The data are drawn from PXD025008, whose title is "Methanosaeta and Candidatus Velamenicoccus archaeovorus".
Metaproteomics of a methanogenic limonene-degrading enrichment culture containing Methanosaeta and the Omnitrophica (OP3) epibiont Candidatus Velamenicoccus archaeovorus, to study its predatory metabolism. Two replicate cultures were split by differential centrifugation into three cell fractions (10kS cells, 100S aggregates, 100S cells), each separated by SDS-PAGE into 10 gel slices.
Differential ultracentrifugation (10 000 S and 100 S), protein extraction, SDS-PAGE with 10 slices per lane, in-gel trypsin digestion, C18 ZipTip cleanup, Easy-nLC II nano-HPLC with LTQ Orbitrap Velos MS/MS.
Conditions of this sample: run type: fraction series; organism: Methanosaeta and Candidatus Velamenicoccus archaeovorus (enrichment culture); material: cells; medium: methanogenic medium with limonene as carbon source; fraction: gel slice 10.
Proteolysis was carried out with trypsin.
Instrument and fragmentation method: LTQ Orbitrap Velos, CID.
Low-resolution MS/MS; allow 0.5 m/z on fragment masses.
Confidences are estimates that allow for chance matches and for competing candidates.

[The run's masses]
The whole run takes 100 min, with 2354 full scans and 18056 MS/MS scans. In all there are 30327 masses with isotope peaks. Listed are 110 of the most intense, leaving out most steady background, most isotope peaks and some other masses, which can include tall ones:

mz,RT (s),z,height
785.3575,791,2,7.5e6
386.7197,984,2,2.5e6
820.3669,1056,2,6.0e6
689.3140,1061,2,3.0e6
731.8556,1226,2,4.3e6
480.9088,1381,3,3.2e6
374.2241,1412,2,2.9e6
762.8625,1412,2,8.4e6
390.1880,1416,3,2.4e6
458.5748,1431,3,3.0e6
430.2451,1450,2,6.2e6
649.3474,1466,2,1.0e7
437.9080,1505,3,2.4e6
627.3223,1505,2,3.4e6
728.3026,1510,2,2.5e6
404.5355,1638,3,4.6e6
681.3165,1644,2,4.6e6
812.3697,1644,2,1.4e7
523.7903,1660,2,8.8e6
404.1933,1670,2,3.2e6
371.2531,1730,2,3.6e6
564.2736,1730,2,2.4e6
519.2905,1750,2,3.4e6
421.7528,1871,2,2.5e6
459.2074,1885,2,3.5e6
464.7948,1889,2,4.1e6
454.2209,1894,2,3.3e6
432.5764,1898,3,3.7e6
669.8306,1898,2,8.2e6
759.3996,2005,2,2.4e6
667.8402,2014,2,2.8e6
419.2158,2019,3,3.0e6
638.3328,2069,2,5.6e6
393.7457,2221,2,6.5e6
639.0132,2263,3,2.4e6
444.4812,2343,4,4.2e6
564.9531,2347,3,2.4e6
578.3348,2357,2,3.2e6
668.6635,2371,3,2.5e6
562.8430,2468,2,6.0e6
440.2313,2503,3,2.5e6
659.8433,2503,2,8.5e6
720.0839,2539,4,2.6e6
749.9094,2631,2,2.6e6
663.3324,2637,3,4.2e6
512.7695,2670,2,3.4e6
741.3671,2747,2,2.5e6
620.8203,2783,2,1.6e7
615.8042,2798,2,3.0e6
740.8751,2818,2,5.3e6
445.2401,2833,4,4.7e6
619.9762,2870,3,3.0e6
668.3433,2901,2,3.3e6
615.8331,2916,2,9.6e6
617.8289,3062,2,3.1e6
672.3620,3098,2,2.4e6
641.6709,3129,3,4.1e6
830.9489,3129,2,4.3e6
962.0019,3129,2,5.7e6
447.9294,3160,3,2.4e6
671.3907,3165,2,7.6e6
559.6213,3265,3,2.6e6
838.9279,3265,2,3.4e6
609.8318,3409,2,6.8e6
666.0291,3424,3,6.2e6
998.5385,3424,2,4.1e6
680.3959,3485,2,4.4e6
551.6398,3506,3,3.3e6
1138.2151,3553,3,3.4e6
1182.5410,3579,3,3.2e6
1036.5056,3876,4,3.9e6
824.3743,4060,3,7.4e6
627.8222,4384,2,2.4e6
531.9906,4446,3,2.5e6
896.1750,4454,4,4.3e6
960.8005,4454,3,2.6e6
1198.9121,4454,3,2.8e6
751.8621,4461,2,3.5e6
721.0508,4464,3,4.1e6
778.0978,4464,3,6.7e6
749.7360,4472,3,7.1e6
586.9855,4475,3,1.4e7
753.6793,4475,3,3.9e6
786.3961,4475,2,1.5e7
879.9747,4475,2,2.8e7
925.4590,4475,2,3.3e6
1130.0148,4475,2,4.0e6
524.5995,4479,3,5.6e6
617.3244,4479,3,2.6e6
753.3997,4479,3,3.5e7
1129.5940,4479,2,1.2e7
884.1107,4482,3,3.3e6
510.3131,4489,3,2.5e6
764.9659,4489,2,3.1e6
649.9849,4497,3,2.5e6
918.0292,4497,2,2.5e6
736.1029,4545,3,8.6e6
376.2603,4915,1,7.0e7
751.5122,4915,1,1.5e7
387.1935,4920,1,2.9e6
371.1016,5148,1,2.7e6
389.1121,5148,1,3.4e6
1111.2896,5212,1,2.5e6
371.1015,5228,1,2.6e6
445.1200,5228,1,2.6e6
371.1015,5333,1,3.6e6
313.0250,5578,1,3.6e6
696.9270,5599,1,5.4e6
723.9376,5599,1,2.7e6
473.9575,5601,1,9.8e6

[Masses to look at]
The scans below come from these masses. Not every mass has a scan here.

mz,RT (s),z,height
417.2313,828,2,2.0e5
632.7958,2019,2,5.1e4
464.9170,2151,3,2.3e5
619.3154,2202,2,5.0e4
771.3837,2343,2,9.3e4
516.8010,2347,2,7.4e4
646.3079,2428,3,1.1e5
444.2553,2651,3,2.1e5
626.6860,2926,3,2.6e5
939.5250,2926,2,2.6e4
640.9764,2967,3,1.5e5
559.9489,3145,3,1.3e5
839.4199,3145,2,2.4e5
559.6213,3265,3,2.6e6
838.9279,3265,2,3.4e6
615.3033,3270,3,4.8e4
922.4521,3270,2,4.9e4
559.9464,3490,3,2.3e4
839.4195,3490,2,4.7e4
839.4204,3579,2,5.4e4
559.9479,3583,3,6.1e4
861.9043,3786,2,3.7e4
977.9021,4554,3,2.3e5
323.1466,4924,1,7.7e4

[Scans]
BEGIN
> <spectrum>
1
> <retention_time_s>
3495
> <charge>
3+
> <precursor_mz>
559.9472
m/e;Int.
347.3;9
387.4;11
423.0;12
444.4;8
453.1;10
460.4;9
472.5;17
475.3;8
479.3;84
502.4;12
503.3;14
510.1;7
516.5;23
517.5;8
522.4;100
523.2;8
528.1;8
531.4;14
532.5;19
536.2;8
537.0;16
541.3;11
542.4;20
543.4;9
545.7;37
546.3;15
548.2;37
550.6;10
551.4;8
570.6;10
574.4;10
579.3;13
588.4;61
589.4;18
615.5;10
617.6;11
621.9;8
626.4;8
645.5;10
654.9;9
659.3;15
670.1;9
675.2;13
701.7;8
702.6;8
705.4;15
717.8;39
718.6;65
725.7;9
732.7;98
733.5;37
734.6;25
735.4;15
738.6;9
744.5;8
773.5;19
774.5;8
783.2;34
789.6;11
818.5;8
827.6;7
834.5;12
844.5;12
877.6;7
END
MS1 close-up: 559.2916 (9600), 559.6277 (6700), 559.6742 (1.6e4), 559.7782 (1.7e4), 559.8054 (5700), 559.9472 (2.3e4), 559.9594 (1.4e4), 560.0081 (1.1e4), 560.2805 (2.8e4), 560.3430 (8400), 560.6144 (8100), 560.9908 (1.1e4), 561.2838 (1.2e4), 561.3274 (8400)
Fragment ions: {"y3 +AEK": 347.3, "y4 +L": 460.4, "y5 +A": 531.4, "y6 +G": 588.4, "y8 +NA": 773.5, "y8^2": 387.4, "y9 +A": 844.5, "y9^2": 423.0, "y10^2 +V": 472.5, "y14^2": 718.6, "b7": 834.5, "b10^2 +ANA": 545.7, "b11^2 +G": 574.4, "y9-17": 827.6, "b4-18": 503.3, "b8-18^2": 444.4, "y6 13C": 589.4, "y8 13C": 774.5}
Top candidate: ELN[Deamidated]YDVVANAGALAEK (85%)

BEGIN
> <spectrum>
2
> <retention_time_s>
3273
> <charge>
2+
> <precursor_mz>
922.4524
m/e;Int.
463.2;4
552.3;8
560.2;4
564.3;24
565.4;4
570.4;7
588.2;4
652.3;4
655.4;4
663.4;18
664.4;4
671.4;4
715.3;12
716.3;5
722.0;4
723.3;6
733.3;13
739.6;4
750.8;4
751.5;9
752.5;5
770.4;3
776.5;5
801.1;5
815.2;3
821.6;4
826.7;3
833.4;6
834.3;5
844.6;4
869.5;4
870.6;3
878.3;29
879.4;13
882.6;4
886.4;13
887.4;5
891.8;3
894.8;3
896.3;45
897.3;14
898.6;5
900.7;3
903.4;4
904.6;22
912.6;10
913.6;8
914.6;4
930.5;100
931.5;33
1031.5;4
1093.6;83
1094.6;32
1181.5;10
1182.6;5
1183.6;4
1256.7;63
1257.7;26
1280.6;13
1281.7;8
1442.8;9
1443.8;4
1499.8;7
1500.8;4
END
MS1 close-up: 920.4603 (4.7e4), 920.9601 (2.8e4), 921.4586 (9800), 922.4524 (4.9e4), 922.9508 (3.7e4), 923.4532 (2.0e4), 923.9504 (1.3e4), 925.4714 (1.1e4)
Fragment ions: {"y4": 463.2, "y5 +T": 564.3, "y6 +V": 663.4, "y7 +L": 776.5, "y8 +G": 833.4, "y9 +P": 930.5, "y10 +Y": 1093.6, "y11 +Y": 1256.7, "y12 +W": 1442.8, "y12^2": 722.0, "y13 +G": 1499.8, "y14^2 +T": 801.1, "y15^2 +S": 844.6, "b6": 588.2, "b7 +Y": 751.5, "b11": 1181.5, "b12 +V": 1280.6, "y9-18": 912.6, "b6-18": 570.4, "b7-18": 733.3, "a6": 560.2, "a7": 723.3, "a8": 886.4, "y5 13C": 565.4, "y6 13C": 664.4, "b7 13C": 752.5, "y9 13C": 931.5, "y10 13C": 1094.6, "b11 13C": 1182.6, "y11 13C": 1257.7, "b12 13C": 1281.7, "y12 13C": 1443.8, "y13 13C": 1500.8}
Top candidate: VGSTGWYYPGLVTSSNR (99%)

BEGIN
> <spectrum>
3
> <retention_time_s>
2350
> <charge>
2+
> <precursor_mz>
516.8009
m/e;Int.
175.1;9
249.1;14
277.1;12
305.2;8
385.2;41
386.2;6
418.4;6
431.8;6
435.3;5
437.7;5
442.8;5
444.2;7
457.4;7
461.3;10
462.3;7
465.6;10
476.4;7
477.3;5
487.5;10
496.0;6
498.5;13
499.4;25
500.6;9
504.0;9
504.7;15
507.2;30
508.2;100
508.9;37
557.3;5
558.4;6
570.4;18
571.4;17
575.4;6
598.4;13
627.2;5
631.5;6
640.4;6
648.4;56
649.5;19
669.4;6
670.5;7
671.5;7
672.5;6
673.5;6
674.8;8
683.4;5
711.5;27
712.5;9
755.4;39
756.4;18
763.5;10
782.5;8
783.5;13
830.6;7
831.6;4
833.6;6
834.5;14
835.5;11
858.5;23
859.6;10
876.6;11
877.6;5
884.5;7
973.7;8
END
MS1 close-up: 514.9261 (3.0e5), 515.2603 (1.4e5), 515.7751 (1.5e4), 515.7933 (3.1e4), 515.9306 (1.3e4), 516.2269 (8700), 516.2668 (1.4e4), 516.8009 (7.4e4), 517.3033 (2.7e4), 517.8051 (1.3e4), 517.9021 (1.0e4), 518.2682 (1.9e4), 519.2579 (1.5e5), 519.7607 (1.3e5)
Fragment ions: {"y1 +R": 175.1, "y3 +LF": 435.3, "y5 +NV": 648.4, "y6 +D": 763.5, "y7 +L": 876.6, "b3 +RLD": 385.2, "b4 +N": 499.4, "b5 +V": 598.4, "b6 +L": 711.5, "b7 +F": 858.5, "y2-17": 305.2, "y5-17": 631.5, "a5": 570.4, "a7": 830.6, "precursor-18^2": 508.2, "b3 13C": 386.2, "b4 13C": 500.6, "y5 13C": 649.5, "b6 13C": 712.5, "y7 13C": 877.6}
Top candidate: RLDNVLFR (99%)

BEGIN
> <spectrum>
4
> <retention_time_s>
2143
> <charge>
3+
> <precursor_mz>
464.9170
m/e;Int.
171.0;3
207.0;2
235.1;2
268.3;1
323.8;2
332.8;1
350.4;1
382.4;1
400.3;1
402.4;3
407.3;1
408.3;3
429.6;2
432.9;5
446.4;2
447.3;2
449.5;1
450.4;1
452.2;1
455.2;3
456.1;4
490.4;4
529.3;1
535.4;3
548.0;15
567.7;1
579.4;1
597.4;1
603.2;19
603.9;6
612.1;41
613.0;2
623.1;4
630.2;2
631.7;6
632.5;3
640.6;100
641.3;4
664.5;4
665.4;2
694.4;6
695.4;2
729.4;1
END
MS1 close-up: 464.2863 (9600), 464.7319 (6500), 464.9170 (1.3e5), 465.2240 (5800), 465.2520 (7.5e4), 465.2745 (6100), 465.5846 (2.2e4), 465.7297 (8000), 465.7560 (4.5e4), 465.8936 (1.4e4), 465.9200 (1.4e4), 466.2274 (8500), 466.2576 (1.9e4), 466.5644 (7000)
Fragment ions: {"y4": 535.4, "y5 +E": 664.5, "y7^2 +TV": 432.9, "y8^2 +D": 490.4, "y9^2 +D": 548.0, "y10^2 +Q": 612.1, "y11^2 +G": 640.6, "b2 +LG": 171.0, "y10-18^2 or y10-17^2": 603.2, "y5 13C": 665.4}
Top candidate: LGQDDTVEFIKK (99%)

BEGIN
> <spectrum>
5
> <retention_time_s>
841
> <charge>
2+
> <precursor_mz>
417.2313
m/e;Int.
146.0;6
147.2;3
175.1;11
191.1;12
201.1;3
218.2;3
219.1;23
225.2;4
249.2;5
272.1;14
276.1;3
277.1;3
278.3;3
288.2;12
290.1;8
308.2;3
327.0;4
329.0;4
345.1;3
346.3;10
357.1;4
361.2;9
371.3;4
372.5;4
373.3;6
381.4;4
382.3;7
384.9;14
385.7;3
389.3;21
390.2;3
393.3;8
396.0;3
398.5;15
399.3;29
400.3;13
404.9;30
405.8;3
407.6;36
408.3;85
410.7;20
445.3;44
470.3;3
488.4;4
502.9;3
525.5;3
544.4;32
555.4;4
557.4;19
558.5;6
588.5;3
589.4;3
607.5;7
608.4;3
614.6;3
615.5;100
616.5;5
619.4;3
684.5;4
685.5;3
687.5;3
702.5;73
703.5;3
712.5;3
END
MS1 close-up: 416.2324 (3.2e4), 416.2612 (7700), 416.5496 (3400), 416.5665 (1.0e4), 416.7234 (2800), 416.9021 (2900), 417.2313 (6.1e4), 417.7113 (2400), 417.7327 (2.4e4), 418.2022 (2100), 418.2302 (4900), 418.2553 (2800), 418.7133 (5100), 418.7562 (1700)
Fragment ions: {"y1 +K": 147.2, "y2 +A": 218.2, "y3 +Q": 346.3, "y4 +V": 445.3, "y5 +V": 544.4, "y6 +A": 615.5, "y7 +S": 702.5, "b2 +MS": 219.1, "b3 +A": 290.1, "b4 +V": 389.3, "b5 +V": 488.4, "b7 +QA": 687.5, "y7-18": 684.5, "b3-18": 272.1, "b4-18": 371.3, "b5-18": 470.3, "a2": 191.1, "a4": 361.2, "precursor-18^2": 408.3, "b4 13C": 390.2, "y7 13C": 703.5}
Top candidate: MSAVVQAK (99%)

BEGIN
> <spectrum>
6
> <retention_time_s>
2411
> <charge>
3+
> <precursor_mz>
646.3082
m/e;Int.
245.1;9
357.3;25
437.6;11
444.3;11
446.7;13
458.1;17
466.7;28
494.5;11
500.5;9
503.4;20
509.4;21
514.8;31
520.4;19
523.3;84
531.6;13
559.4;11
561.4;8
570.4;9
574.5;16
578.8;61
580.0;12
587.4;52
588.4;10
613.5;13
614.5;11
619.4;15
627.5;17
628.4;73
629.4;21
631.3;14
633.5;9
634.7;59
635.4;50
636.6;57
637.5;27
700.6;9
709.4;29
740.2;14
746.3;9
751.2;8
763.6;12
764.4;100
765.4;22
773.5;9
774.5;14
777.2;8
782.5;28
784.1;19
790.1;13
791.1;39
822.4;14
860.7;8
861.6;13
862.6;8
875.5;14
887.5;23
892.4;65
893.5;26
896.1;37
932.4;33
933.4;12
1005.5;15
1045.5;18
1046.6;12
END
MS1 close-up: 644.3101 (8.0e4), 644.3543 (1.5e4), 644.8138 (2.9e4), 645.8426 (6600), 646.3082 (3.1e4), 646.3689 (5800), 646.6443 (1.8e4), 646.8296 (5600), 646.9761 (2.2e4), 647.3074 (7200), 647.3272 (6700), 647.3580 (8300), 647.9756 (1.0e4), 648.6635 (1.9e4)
Fragment ions: {"y3 +PLK": 357.3, "y4 +Y": 520.4, "y5 +D": 635.4, "y6 +E": 764.4, "y7 +Q": 892.4, "y8 +L": 1005.5, "b8": 932.4, "b8^2": 466.7, "b9 +L": 1045.5, "b9^2": 523.3, "b10^2 +Q": 587.4, "b12^2 +ED": 709.4, "b13^2 +Y": 791.1, "b15^2 +PL": 896.1, "y14-18^2": 860.7, "y8^2 or y4-17": 503.4, "y6 13C": 765.4, "y7 13C": 893.5, "b8 13C": 933.4, "b9 13C": 1046.6}
Top candidate: VVHYDM[Oxidation]GNLQEDYPLK (99%)

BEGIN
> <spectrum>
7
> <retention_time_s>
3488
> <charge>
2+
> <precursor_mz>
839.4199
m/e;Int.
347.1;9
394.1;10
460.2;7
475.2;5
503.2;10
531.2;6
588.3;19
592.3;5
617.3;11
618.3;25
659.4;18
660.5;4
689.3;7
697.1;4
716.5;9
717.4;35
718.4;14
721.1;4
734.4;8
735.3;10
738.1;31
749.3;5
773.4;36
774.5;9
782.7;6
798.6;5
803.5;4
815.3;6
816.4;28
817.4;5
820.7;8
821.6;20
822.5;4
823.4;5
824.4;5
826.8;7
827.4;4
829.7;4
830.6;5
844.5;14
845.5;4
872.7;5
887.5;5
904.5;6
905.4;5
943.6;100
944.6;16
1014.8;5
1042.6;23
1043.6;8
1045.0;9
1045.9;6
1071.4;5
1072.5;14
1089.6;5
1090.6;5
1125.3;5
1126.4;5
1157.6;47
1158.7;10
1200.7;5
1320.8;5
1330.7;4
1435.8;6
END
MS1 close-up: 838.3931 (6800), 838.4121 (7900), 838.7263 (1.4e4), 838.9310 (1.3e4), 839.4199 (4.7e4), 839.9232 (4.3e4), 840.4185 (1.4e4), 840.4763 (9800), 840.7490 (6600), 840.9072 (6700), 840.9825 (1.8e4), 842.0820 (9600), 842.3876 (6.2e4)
Same neutral mass as scan 1, at another charge and at about the same time. Recurring here: scan 1's y3, y4, y6, y8 and y9.
Fragment ions: {"y3 +AEK": 347.1, "y4 +L": 460.2, "y6 +GA": 588.3, "y7 +A": 659.4, "y8 +N": 773.4, "y9 +A": 844.5, "y10 +V": 943.6, "y11 +V": 1042.6, "y12 +D": 1157.6, "y13 +Y": 1320.8, "y14 +N[Deamidated]": 1435.8, "b6": 735.3, "b8 +VA": 905.4, "b10 +NA": 1090.6, "y9-17": 827.4, "b4-18": 503.2, "b5-18": 618.3, "b6-18": 717.4, "b7-18": 816.4, "b8-18": 887.5, "b10-18": 1072.5, "b12-18": 1200.7, "precursor-18^2": 830.6, "y7 13C": 660.5, "b6-18 13C": 718.4, "y8 13C": 774.5, "y9 13C": 845.5, "y10 13C": 944.6, "y11 13C": 1043.6, "y12 13C": 1158.7}
Top candidate: ELN[Deamidated]YDVVANAGALAEK (95%)

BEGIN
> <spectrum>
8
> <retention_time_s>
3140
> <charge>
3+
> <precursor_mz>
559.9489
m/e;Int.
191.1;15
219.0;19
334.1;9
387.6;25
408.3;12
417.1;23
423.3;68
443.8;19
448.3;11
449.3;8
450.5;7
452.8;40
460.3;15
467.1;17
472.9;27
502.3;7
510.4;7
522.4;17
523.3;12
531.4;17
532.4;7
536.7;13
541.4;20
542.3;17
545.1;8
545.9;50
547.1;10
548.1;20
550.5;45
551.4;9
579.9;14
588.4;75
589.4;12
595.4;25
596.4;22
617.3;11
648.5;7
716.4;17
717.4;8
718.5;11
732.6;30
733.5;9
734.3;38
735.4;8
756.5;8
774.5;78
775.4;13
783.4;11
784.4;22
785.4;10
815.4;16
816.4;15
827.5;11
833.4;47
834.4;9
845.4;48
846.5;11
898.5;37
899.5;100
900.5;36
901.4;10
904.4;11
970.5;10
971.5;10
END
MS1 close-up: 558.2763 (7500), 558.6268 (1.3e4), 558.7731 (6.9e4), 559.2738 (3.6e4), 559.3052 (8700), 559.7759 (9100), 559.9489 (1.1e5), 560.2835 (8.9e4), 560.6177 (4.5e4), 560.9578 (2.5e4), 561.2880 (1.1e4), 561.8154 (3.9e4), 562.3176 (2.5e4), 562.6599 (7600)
The same precursor as scan 1, but 6 min earlier. A modification may sit on another residue here, which would move the fragments between the two sites. The peaks in common include that scan's b10^2, y4, y5, y6, y8^2, y9^2, y10^2 and y14^2.
Fragment ions: {"y4": 460.3, "y5 +A": 531.4, "y6 +G": 588.4, "y8 +N[Deamidated]A": 774.5, "y8^2": 387.6, "y9 +A": 845.4, "y9^2": 423.3, "y10^2 +V": 472.9, "y11^2 +V": 522.4, "y12^2 +D": 579.9, "y14^2 +NY": 718.5, "b6": 734.3, "b7 +V": 833.4, "b8 +A": 904.4, "b8^2": 452.8, "b9^2 +N[Deamidated]": 510.4, "b10^2 +A": 545.9, "y9-18": 827.5, "b4-18": 502.3, "b7-18": 815.4, "b8-18^2": 443.8, "b10-18^2": 536.7, "y5 13C": 532.4, "y6 13C": 589.4, "b6 13C": 735.4, "y8 13C": 775.4, "b7 13C": 834.4, "y9 13C": 846.5}
Top candidate: ELNYDVVAN[Deamidated]AGALAEK (98%)

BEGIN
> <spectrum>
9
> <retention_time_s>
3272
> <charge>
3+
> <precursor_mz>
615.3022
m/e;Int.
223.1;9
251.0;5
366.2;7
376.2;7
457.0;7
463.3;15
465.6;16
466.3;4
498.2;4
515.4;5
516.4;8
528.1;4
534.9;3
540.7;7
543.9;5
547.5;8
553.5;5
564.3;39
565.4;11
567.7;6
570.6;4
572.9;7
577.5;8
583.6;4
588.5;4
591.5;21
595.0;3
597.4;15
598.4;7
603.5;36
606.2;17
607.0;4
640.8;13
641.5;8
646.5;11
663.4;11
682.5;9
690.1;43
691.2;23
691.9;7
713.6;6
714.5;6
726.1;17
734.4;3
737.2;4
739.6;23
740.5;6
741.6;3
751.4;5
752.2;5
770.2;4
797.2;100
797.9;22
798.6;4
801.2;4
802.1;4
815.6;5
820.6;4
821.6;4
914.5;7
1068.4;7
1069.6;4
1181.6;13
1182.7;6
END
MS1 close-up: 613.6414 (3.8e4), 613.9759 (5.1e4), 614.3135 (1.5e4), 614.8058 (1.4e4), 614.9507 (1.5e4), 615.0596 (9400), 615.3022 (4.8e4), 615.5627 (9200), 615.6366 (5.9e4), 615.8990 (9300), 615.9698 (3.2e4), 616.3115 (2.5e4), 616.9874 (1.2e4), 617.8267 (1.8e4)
The same neutral mass as scan 2, at another charge and at about the same time. Shared peaks include scan 2's b6, b7, b11, y4, y5 and y6.
Fragment ions: {"y3 +SNR": 376.2, "y4 +S": 463.3, "y5 +T": 564.3, "y6 +V": 663.4, "y9^2 +PGL": 465.6, "y10^2 +Y": 547.5, "b6": 588.5, "b7 +Y": 751.4, "b8 +Y": 914.5, "b10 +PG": 1068.4, "b10^2": 534.9, "b11 +L": 1181.6, "b11^2": 591.5, "b12^2 +V": 640.8, "b13-18^2": 682.5, "b14-18^2": 726.1, "y5 13C": 565.4, "b10 13C": 1069.6, "b11 13C": 1182.7}
Top candidate: VGSTGWYYPGLVTSSNR (99%)

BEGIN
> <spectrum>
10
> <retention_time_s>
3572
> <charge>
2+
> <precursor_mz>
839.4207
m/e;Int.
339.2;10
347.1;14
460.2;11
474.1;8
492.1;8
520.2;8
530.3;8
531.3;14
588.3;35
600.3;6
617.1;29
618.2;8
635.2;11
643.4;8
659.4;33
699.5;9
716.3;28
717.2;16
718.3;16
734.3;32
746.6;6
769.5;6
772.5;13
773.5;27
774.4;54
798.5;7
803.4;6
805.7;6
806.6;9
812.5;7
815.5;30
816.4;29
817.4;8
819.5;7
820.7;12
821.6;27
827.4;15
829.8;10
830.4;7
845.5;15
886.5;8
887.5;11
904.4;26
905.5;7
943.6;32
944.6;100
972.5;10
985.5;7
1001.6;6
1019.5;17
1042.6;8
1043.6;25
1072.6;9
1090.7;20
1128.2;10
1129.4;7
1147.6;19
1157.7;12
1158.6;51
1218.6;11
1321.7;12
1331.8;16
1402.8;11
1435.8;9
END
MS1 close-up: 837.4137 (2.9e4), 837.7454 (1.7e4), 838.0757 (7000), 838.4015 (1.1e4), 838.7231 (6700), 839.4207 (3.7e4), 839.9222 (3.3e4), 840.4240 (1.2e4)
Same precursor as scan 7. A modification may sit on another residue here, which would move the fragments between the two sites. Recurring here: that scan's y3, y4, y6, y7 and y14.
Fragment ions: {"y3 +AEK": 347.1, "y4 +L": 460.2, "y5 +A": 531.3, "y6 +G": 588.3, "y7 +A": 659.4, "y8 +N[Deamidated]": 774.4, "y9 +A": 845.5, "y10 +V": 944.6, "y11 +V": 1043.6, "y12 +D": 1158.6, "y13 +Y": 1321.7, "y14 +N": 1435.8, "b4": 520.2, "b5 +D": 635.2, "b6 +V": 734.3, "b8 +VA": 904.4, "b9 +N[Deamidated]": 1019.5, "b11 +AG": 1147.6, "b12 +A": 1218.6, "b13 +L": 1331.8, "b14 +A": 1402.8, "y9-18": 827.4, "b3-18": 339.2, "b6-18": 716.3, "b7-18": 815.5, "b8-18": 886.5, "b8-17": 887.5, "b9-18": 1001.6, "b10-18": 1072.6, "precursor-18^2": 830.4, "b6-18 13C": 717.2, "b8 13C": 905.5}
Top candidate: ELNYDVVAN[Deamidated]AGALAEK (99%)

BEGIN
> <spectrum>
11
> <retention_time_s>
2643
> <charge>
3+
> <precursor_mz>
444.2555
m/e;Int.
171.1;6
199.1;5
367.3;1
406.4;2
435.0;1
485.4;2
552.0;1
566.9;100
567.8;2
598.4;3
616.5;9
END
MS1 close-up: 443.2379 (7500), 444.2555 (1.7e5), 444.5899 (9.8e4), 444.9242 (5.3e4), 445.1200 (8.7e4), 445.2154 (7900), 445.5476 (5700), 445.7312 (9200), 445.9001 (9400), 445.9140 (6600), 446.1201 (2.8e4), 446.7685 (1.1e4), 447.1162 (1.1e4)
Fragment ions: {"y5": 598.4, "y8^2 +SHF": 485.4, "y9^2 +Y": 566.9, "y10^2 +V": 616.5, "b2 +VV": 199.1, "a2": 171.1}
Top candidate: VVYSHFPIQLK (90%)

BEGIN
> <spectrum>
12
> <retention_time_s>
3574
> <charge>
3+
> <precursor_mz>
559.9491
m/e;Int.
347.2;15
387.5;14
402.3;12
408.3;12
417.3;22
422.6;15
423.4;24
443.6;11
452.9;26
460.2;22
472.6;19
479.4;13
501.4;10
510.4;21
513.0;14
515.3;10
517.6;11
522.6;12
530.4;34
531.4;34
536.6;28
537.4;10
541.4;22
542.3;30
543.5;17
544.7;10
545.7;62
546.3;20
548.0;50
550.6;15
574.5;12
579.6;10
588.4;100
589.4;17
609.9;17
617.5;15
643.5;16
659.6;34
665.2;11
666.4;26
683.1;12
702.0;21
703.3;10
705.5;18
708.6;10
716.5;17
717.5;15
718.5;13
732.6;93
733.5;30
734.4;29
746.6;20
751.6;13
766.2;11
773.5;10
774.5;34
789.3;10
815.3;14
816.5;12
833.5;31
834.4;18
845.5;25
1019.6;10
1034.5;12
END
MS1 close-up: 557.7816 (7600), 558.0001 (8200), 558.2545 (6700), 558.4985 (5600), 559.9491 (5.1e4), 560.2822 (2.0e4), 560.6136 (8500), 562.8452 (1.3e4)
Same neutral mass as scan 7, at another charge. A modification may sit on another residue here, which would move the fragments between the two sites. Recurring here: scan 7's y3, y4, y6 and y7.
Fragment ions: {"y3 +AEK": 347.2, "y4 +L": 460.2, "y5 +A": 531.4, "y6 +G": 588.4, "y7 +A": 659.6, "y8 +N[Deamidated]": 774.5, "y9 +A": 845.5, "y9^2": 423.4, "y11^2 +VV": 522.6, "b7": 833.5, "b8^2 +A": 452.9, "b9 +N[Deamidated]": 1019.6, "b9^2": 510.4, "b10^2 +A": 545.7, "b11^2 +G": 574.5, "b12^2 +A": 609.9, "b13^2 +L": 666.4, "b14^2 +A": 702.0, "y6 13C": 589.4, "b7 13C": 834.4}
Top candidate: ELNYDVVAN[Deamidated]AGALAEK (95%)

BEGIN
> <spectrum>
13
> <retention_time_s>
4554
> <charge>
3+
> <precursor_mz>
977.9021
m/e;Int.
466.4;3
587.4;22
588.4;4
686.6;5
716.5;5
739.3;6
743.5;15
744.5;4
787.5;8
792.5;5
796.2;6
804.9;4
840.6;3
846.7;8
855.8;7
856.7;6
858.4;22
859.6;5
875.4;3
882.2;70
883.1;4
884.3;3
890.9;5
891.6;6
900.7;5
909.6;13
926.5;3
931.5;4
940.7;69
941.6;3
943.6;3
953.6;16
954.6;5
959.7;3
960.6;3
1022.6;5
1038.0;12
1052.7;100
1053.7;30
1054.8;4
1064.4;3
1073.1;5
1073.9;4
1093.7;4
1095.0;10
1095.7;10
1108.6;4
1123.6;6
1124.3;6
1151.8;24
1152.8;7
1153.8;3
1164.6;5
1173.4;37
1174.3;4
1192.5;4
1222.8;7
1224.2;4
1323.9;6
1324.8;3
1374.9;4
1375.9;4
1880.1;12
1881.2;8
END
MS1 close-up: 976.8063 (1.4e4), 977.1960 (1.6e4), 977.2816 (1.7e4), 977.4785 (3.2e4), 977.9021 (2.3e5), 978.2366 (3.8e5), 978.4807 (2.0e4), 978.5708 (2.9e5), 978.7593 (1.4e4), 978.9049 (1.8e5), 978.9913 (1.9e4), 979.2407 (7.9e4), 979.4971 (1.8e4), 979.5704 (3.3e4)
Fragment ions: {"y5": 587.4, "y6 +V": 686.6, "y7 +G": 743.5, "y10 +PVL": 1052.7, "y11 +V": 1151.8, "y12 +A": 1222.8, "y13 +T": 1323.9, "y21^2": 1038.0, "b7": 588.4, "b9 +GA": 716.5, "b10 +A": 787.5, "b11 +A": 858.4, "b20^2": 855.8, "b22 +AV": 1880.1, "b22^2": 940.7, "b25^2 +PVL": 1095.0, "b26^2 +G": 1123.6, "b27^2 +V": 1173.4, "b11-18": 840.6, "b12-18": 953.6, "b19-18^2": 796.2, "b20-18^2": 846.7, "b21-18^2": 882.2, "y7 13C": 744.5, "b11 13C": 859.6, "b12-18 13C": 954.6, "y10 13C": 1053.7, "y11 13C": 1152.8, "y13 13C": 1324.8, "b22 13C": 1881.2}
Top candidate: AFIAGAGGAAALPGVIASLTAVPVLGVPIETK (90%)

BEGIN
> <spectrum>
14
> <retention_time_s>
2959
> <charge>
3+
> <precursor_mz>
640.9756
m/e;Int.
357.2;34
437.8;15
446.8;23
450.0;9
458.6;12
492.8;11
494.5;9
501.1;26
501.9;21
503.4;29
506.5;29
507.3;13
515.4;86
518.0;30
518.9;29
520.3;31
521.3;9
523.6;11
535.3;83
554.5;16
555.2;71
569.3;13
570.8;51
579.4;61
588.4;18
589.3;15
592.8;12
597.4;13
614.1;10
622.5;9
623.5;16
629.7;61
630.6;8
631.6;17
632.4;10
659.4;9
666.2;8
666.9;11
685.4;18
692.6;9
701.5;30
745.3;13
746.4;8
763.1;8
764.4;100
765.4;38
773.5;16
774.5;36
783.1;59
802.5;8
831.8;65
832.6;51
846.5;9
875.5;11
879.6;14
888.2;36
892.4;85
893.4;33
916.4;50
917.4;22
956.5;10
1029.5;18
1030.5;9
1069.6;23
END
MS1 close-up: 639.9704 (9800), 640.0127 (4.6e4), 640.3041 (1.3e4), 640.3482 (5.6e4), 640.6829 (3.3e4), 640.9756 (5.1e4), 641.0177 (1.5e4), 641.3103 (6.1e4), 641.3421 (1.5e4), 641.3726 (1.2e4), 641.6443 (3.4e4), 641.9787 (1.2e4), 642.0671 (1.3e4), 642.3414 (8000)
Relative to scan 6, this peptide measures about 16.00 Da lighter. Shared peaks include scan 6's y3, y4, y6 and y7. Shifted by that mass, divided by the ion's charge: that scan's b8 to 916.4, b8^2 to 458.6, b9 to 1029.5, b9^2 to 515.4, b10^2 to 579.4.
Fragment ions: {"y3 +PLK": 357.2, "y4 +Y": 520.3, "y6 +ED": 764.4, "y7 +Q": 892.4, "y7^2": 446.8, "y8^2 +L": 503.4, "b6": 745.3, "b7 +G": 802.5, "b8 +N": 916.4, "b8^2": 458.6, "b9 +L": 1029.5, "b9^2": 515.4, "b10^2 +Q": 579.4, "b12^2 +ED": 701.5, "b13^2 +Y": 783.1, "b14^2 +P": 831.8, "b15^2 +L": 888.2, "y4 13C": 521.3, "y6 13C": 765.4, "y7 13C": 893.4, "b8 13C": 917.4, "b9 13C": 1030.5}
Top candidate: VVHYDMGNLQEDYPLK (99%)

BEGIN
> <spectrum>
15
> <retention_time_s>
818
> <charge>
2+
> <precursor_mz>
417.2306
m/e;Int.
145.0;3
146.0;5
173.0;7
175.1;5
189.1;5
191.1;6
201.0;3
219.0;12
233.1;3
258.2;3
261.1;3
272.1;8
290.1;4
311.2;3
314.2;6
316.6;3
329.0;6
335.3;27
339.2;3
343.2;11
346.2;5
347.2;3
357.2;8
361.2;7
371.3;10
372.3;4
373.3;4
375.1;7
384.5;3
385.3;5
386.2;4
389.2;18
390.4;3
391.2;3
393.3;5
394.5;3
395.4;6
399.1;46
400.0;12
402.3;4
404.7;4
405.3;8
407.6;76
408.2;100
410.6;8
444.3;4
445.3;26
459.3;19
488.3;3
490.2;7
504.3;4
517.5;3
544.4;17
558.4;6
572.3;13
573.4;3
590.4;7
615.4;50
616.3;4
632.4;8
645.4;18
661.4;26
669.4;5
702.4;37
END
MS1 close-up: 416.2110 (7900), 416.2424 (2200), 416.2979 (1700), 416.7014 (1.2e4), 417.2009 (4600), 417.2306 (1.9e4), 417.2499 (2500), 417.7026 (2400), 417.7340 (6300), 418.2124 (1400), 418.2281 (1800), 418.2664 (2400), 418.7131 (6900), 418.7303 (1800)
The same precursor as scan 5 and at about the same time. Recurring here: scan 5's b3, b4, b5, y3, y4, y5, y6 and y7.
Fragment ions: {"y3 +QAK": 346.2, "y4 +V": 445.3, "y5 +V": 544.4, "y6 +A": 615.4, "y7 +S": 702.4, "b2 +MS": 219.0, "b3 +A": 290.1, "b4 +V": 389.2, "b5 +V": 488.3, "b3-18": 272.1, "b4-18": 371.3, "b7-18": 669.4, "a2": 191.1, "precursor-18^2": 408.2, "b4 13C": 390.4}
Top candidate: MSAVVQAK (99%)

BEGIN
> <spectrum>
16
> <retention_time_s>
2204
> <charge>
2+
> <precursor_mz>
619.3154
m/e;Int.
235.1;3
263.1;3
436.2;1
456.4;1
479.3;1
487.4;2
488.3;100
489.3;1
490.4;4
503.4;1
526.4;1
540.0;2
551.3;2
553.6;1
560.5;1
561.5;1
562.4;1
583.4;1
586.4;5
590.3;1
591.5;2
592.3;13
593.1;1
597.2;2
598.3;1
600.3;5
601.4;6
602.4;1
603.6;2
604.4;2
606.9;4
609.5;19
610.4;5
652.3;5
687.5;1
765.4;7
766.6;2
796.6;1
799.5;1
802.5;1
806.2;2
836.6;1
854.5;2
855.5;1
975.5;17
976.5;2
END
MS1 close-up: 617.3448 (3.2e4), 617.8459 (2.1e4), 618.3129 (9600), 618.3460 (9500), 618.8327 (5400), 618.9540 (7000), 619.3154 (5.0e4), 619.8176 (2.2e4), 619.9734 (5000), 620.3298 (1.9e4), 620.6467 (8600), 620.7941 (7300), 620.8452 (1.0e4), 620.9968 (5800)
Fragment ions: {"y5": 551.3, "y6 +T": 652.3, "y7 +I": 765.4, "y9 +PI": 975.5, "y9^2": 488.3, "b2 +YV": 263.1, "b5 +PII": 586.4, "a2": 235.1, "y7 13C": 766.6, "y9 13C": 976.5}
Top candidate: YVPIITDGGM[Oxidation]R (99%)

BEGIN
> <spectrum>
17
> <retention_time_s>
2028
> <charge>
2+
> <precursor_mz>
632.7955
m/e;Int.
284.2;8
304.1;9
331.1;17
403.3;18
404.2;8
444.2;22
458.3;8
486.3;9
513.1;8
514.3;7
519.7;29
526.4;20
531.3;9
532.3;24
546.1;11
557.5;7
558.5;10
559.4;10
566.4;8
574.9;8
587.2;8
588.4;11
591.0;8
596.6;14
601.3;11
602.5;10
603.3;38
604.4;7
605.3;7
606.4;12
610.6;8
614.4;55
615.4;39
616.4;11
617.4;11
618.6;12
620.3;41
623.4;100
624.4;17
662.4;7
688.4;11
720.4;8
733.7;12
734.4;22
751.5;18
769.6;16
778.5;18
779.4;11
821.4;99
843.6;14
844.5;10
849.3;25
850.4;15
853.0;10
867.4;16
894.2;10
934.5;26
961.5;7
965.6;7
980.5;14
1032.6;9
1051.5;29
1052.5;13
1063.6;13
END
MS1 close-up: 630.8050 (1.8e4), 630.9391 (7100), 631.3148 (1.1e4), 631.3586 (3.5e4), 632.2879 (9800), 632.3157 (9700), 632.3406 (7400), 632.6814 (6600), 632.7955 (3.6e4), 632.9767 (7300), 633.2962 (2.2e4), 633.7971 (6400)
Fragment ions: {"y2 +ER": 304.1, "y3 +V": 403.3, "y5 +AE": 603.3, "y6 +M": 734.4, "y7 +S": 821.4, "y8 +I": 934.5, "y9 +E": 1063.6, "b3 +SNE": 331.1, "b4 +I": 444.2, "b5 +S": 531.3, "b6 +M": 662.4, "b9 +AEV": 961.5, "b5-18": 513.1, "y4 or y9^2": 532.3, "precursor-18^2": 623.4, "y5 13C": 604.4}
Top candidate: SNEISMAEVER (99%)

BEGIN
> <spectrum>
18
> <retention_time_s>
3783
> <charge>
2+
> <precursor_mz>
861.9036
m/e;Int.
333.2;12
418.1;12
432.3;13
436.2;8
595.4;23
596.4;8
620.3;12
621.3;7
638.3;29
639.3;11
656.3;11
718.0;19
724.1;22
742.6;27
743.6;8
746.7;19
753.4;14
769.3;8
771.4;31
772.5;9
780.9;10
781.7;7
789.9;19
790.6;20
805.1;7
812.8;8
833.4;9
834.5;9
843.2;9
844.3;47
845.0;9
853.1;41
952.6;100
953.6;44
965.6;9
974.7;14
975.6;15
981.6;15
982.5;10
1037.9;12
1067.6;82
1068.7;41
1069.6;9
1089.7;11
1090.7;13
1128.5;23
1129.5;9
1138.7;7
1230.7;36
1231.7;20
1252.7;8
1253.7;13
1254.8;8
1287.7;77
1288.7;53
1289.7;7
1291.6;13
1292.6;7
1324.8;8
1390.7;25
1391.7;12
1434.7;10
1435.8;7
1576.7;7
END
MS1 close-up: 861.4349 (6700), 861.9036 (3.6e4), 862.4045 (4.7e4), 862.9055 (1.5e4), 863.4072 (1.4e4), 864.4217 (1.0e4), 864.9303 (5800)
Fragment ions: {"y3 +GEK": 333.2, "y4 +V": 432.3, "y5 +Y": 595.4, "y6 +F": 742.6, "y8 +PI": 952.6, "y9 +D": 1067.6, "y10 +Y": 1230.7, "y11 +G": 1287.7, "y12 +F": 1434.7, "y12^2": 718.0, "y13^2 +G": 746.7, "y14^2 +S": 789.9, "y15^2 +S": 833.4, "b5": 436.2, "b7 +GY": 656.3, "b8 +D": 771.4, "b10 +PI": 981.6, "b11 +F": 1128.5, "b12 +Y": 1291.6, "b13 +V": 1390.7, "b15 +GE": 1576.7, "b7-18": 638.3, "b8-18": 753.4, "precursor-18^2": 853.1, "y5 13C": 596.4, "b7-18 13C": 639.3, "y6 13C": 743.6, "b8 13C": 772.5, "y8 13C": 953.6, "b10 13C": 982.5, "y9 13C": 1068.7, "b11 13C": 1129.5, "y10 13C": 1231.7, "y11 13C": 1288.7, "b12 13C": 1292.6, "b13 13C": 1391.7, "y12 13C": 1435.8}
Top candidate: GSSGFGYDPIFYVGEK (99%)

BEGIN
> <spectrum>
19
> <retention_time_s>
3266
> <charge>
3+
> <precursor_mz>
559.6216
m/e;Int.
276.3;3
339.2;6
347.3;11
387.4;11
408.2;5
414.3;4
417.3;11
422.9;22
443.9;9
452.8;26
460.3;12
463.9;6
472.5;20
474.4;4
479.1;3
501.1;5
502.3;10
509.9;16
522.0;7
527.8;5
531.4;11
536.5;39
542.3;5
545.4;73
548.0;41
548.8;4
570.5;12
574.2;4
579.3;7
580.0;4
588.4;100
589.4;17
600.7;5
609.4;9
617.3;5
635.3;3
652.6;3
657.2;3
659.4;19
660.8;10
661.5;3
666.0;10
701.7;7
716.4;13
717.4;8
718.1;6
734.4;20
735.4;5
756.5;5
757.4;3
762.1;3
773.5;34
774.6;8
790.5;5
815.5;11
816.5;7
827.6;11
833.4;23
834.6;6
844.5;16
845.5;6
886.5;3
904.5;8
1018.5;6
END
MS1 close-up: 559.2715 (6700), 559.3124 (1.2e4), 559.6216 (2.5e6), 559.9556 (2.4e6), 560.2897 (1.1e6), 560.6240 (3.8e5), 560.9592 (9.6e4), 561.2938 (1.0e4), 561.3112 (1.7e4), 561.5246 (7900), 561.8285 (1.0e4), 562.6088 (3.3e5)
Relative to scan 1, the neutral mass is about 0.98 Da lighter. The peaks in common include that scan's y4, y5, y6, y8, y8^2, y9, y9^2 and y10^2.
Fragment ions: {"y2 +EK": 276.3, "y3 +A": 347.3, "y4 +L": 460.3, "y5 +A": 531.4, "y6 +G": 588.4, "y7 +A": 659.4, "y8 +N": 773.5, "y8^2": 387.4, "y9 +A": 844.5, "y9^2": 422.9, "y10^2 +V": 472.5, "y11^2 +V": 522.0, "y12^2 +D": 579.3, "y13^2 +Y": 660.8, "y14^2 +N": 718.1, "b5": 635.3, "b6 +V": 734.4, "b7 +V": 833.4, "b7^2": 417.3, "b8 +A": 904.5, "b8^2": 452.8, "b9 +N": 1018.5, "b9^2": 509.9, "b10^2 +A": 545.4, "b12^2 +GA": 609.4, "b13^2 +L": 666.0, "b3-18": 339.2, "b4-18": 502.3, "b5-18": 617.3, "b6-18": 716.4, "b7-18": 815.5, "b8-18": 886.5, "b8-18^2": 443.9, "b10-18^2": 536.5, "y12-18^2 or y6-18": 570.5, "y6 13C": 589.4, "b6 13C": 735.4, "b7 13C": 834.6, "y9 13C": 845.5}
Top candidate: ELNYDVVANAGALAEK (99%)

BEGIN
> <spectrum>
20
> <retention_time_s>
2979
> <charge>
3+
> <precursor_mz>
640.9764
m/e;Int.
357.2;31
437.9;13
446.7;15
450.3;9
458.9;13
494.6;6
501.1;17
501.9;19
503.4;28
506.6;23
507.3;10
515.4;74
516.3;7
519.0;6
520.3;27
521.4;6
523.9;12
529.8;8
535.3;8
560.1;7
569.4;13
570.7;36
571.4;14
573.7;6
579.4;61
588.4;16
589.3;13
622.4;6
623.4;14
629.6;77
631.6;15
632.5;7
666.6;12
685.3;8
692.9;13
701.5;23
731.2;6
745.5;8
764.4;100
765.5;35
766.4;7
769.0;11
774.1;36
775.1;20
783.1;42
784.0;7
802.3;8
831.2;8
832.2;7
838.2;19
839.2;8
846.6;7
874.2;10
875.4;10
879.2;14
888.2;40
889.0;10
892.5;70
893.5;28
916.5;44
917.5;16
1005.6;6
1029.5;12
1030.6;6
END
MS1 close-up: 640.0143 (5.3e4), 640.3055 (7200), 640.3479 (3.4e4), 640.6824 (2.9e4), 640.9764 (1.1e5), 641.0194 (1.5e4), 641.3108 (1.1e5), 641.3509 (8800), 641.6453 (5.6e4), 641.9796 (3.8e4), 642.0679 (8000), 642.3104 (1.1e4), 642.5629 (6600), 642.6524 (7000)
Same precursor as scan 14 and at about the same time. The peaks in common include scan 14's b12^2, b13^2, b15^2, y3, y4, y6, y7 and y8^2.
Fragment ions: {"y3 +PLK": 357.2, "y4 +Y": 520.3, "y6 +ED": 764.4, "y7 +Q": 892.5, "y8 +L": 1005.6, "y8^2": 503.4, "b7": 802.3, "b8 +N": 916.5, "b8^2": 458.9, "b9 +L": 1029.5, "b9^2": 515.4, "b10^2 +Q": 579.4, "b12^2 +ED": 701.5, "b13^2 +Y": 783.1, "b15^2 +PL": 888.2, "y7-17": 875.4, "b15-18^2": 879.2, "y4 13C": 521.4, "y6 13C": 765.5, "y7 13C": 893.5, "b8 13C": 917.5, "b9 13C": 1030.6}
Top candidate: VVHYDMGNLQEDYPLK (99%)

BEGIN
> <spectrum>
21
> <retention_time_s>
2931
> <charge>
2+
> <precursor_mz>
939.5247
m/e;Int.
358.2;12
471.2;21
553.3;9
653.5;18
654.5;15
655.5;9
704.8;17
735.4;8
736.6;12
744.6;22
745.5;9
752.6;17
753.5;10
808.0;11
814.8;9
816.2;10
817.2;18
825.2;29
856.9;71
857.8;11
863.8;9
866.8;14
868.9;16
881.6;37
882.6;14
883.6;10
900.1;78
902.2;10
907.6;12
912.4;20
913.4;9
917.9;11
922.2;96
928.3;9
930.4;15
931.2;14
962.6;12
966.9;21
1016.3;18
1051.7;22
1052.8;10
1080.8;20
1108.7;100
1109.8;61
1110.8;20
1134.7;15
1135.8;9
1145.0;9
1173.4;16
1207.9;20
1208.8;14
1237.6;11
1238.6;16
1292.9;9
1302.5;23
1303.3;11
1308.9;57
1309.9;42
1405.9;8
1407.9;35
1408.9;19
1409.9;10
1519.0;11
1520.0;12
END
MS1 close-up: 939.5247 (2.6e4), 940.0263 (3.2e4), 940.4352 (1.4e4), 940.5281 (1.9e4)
Fragment ions: {"y7": 744.6, "y8 +H": 881.6, "y10 +GI": 1051.7, "y11 +G": 1108.7, "y12 +V": 1207.9, "y13 +T": 1308.9, "y14 +V": 1407.9, "y14^2": 704.8, "y16^2 +QI": 825.2, "b3 +NDQ": 358.2, "b4 +I": 471.2, "b11": 1134.7, "b13 +GT": 1292.9, "b14 +I": 1405.9, "b15 +I": 1519.0, "b5-17": 553.3, "b6-18": 653.5, "y7 13C": 745.5, "y10 13C": 1052.8, "y11 13C": 1109.8, "b11 13C": 1135.8, "y12 13C": 1208.8, "y13 13C": 1309.9, "y14 13C": 1408.9, "b15 13C": 1520.0}
Top candidate: NDQIVTVGGIHGTIINVK (99%)

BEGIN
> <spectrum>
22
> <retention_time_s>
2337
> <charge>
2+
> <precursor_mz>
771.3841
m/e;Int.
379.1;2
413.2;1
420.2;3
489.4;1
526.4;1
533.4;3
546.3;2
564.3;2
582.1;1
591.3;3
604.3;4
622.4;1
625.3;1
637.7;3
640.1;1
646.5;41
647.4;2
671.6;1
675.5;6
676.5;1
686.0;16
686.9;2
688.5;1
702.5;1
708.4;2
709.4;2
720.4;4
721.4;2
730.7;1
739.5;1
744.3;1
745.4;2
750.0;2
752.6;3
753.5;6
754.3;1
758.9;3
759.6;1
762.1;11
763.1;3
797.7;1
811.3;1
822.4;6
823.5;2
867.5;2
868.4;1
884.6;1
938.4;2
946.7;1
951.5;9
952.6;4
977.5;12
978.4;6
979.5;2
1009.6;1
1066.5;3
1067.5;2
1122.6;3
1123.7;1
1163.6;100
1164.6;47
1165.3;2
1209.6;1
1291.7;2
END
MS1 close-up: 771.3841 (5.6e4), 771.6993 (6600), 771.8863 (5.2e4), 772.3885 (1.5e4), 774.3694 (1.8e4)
Fragment ions: -
Top candidate: no peptide assigned

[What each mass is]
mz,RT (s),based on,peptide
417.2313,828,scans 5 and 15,MSAVVQAK
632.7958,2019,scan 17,SNEISMAEVER
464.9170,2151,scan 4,LGQDDTVEFIKK
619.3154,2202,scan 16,YVPIITDGGM[Oxidation]R
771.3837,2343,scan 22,unknown
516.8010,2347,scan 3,RLDNVLFR
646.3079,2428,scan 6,VVHYDM[Oxidation]GNLQEDYPLK
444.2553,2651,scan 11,VVYSHFPIQLK
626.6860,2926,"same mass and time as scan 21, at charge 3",NDQIVTVGGIHGTIINVK
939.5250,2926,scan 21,NDQIVTVGGIHGTIINVK
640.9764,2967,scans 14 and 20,VVHYDMGNLQEDYPLK
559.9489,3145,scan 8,ELNYDVVAN[Deamidated]AGALAEK
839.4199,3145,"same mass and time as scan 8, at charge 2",ELNYDVVAN[Deamidated]AGALAEK
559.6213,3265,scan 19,ELNYDVVANAGALAEK
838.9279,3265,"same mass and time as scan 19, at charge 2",ELNYDVVANAGALAEK
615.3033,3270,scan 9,VGSTGWYYPGLVTSSNR
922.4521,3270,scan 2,VGSTGWYYPGLVTSSNR
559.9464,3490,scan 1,ELN[Deamidated]YDVVANAGALAEK
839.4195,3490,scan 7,ELN[Deamidated]YDVVANAGALAEK
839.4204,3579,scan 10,ELNYDVVAN[Deamidated]AGALAEK
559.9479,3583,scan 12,ELNYDVVAN[Deamidated]AGALAEK
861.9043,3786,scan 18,GSSGFGYDPIFYVGEK
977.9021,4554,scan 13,AFIAGAGGAAALPGVIASLTAVPVLGVPIETK
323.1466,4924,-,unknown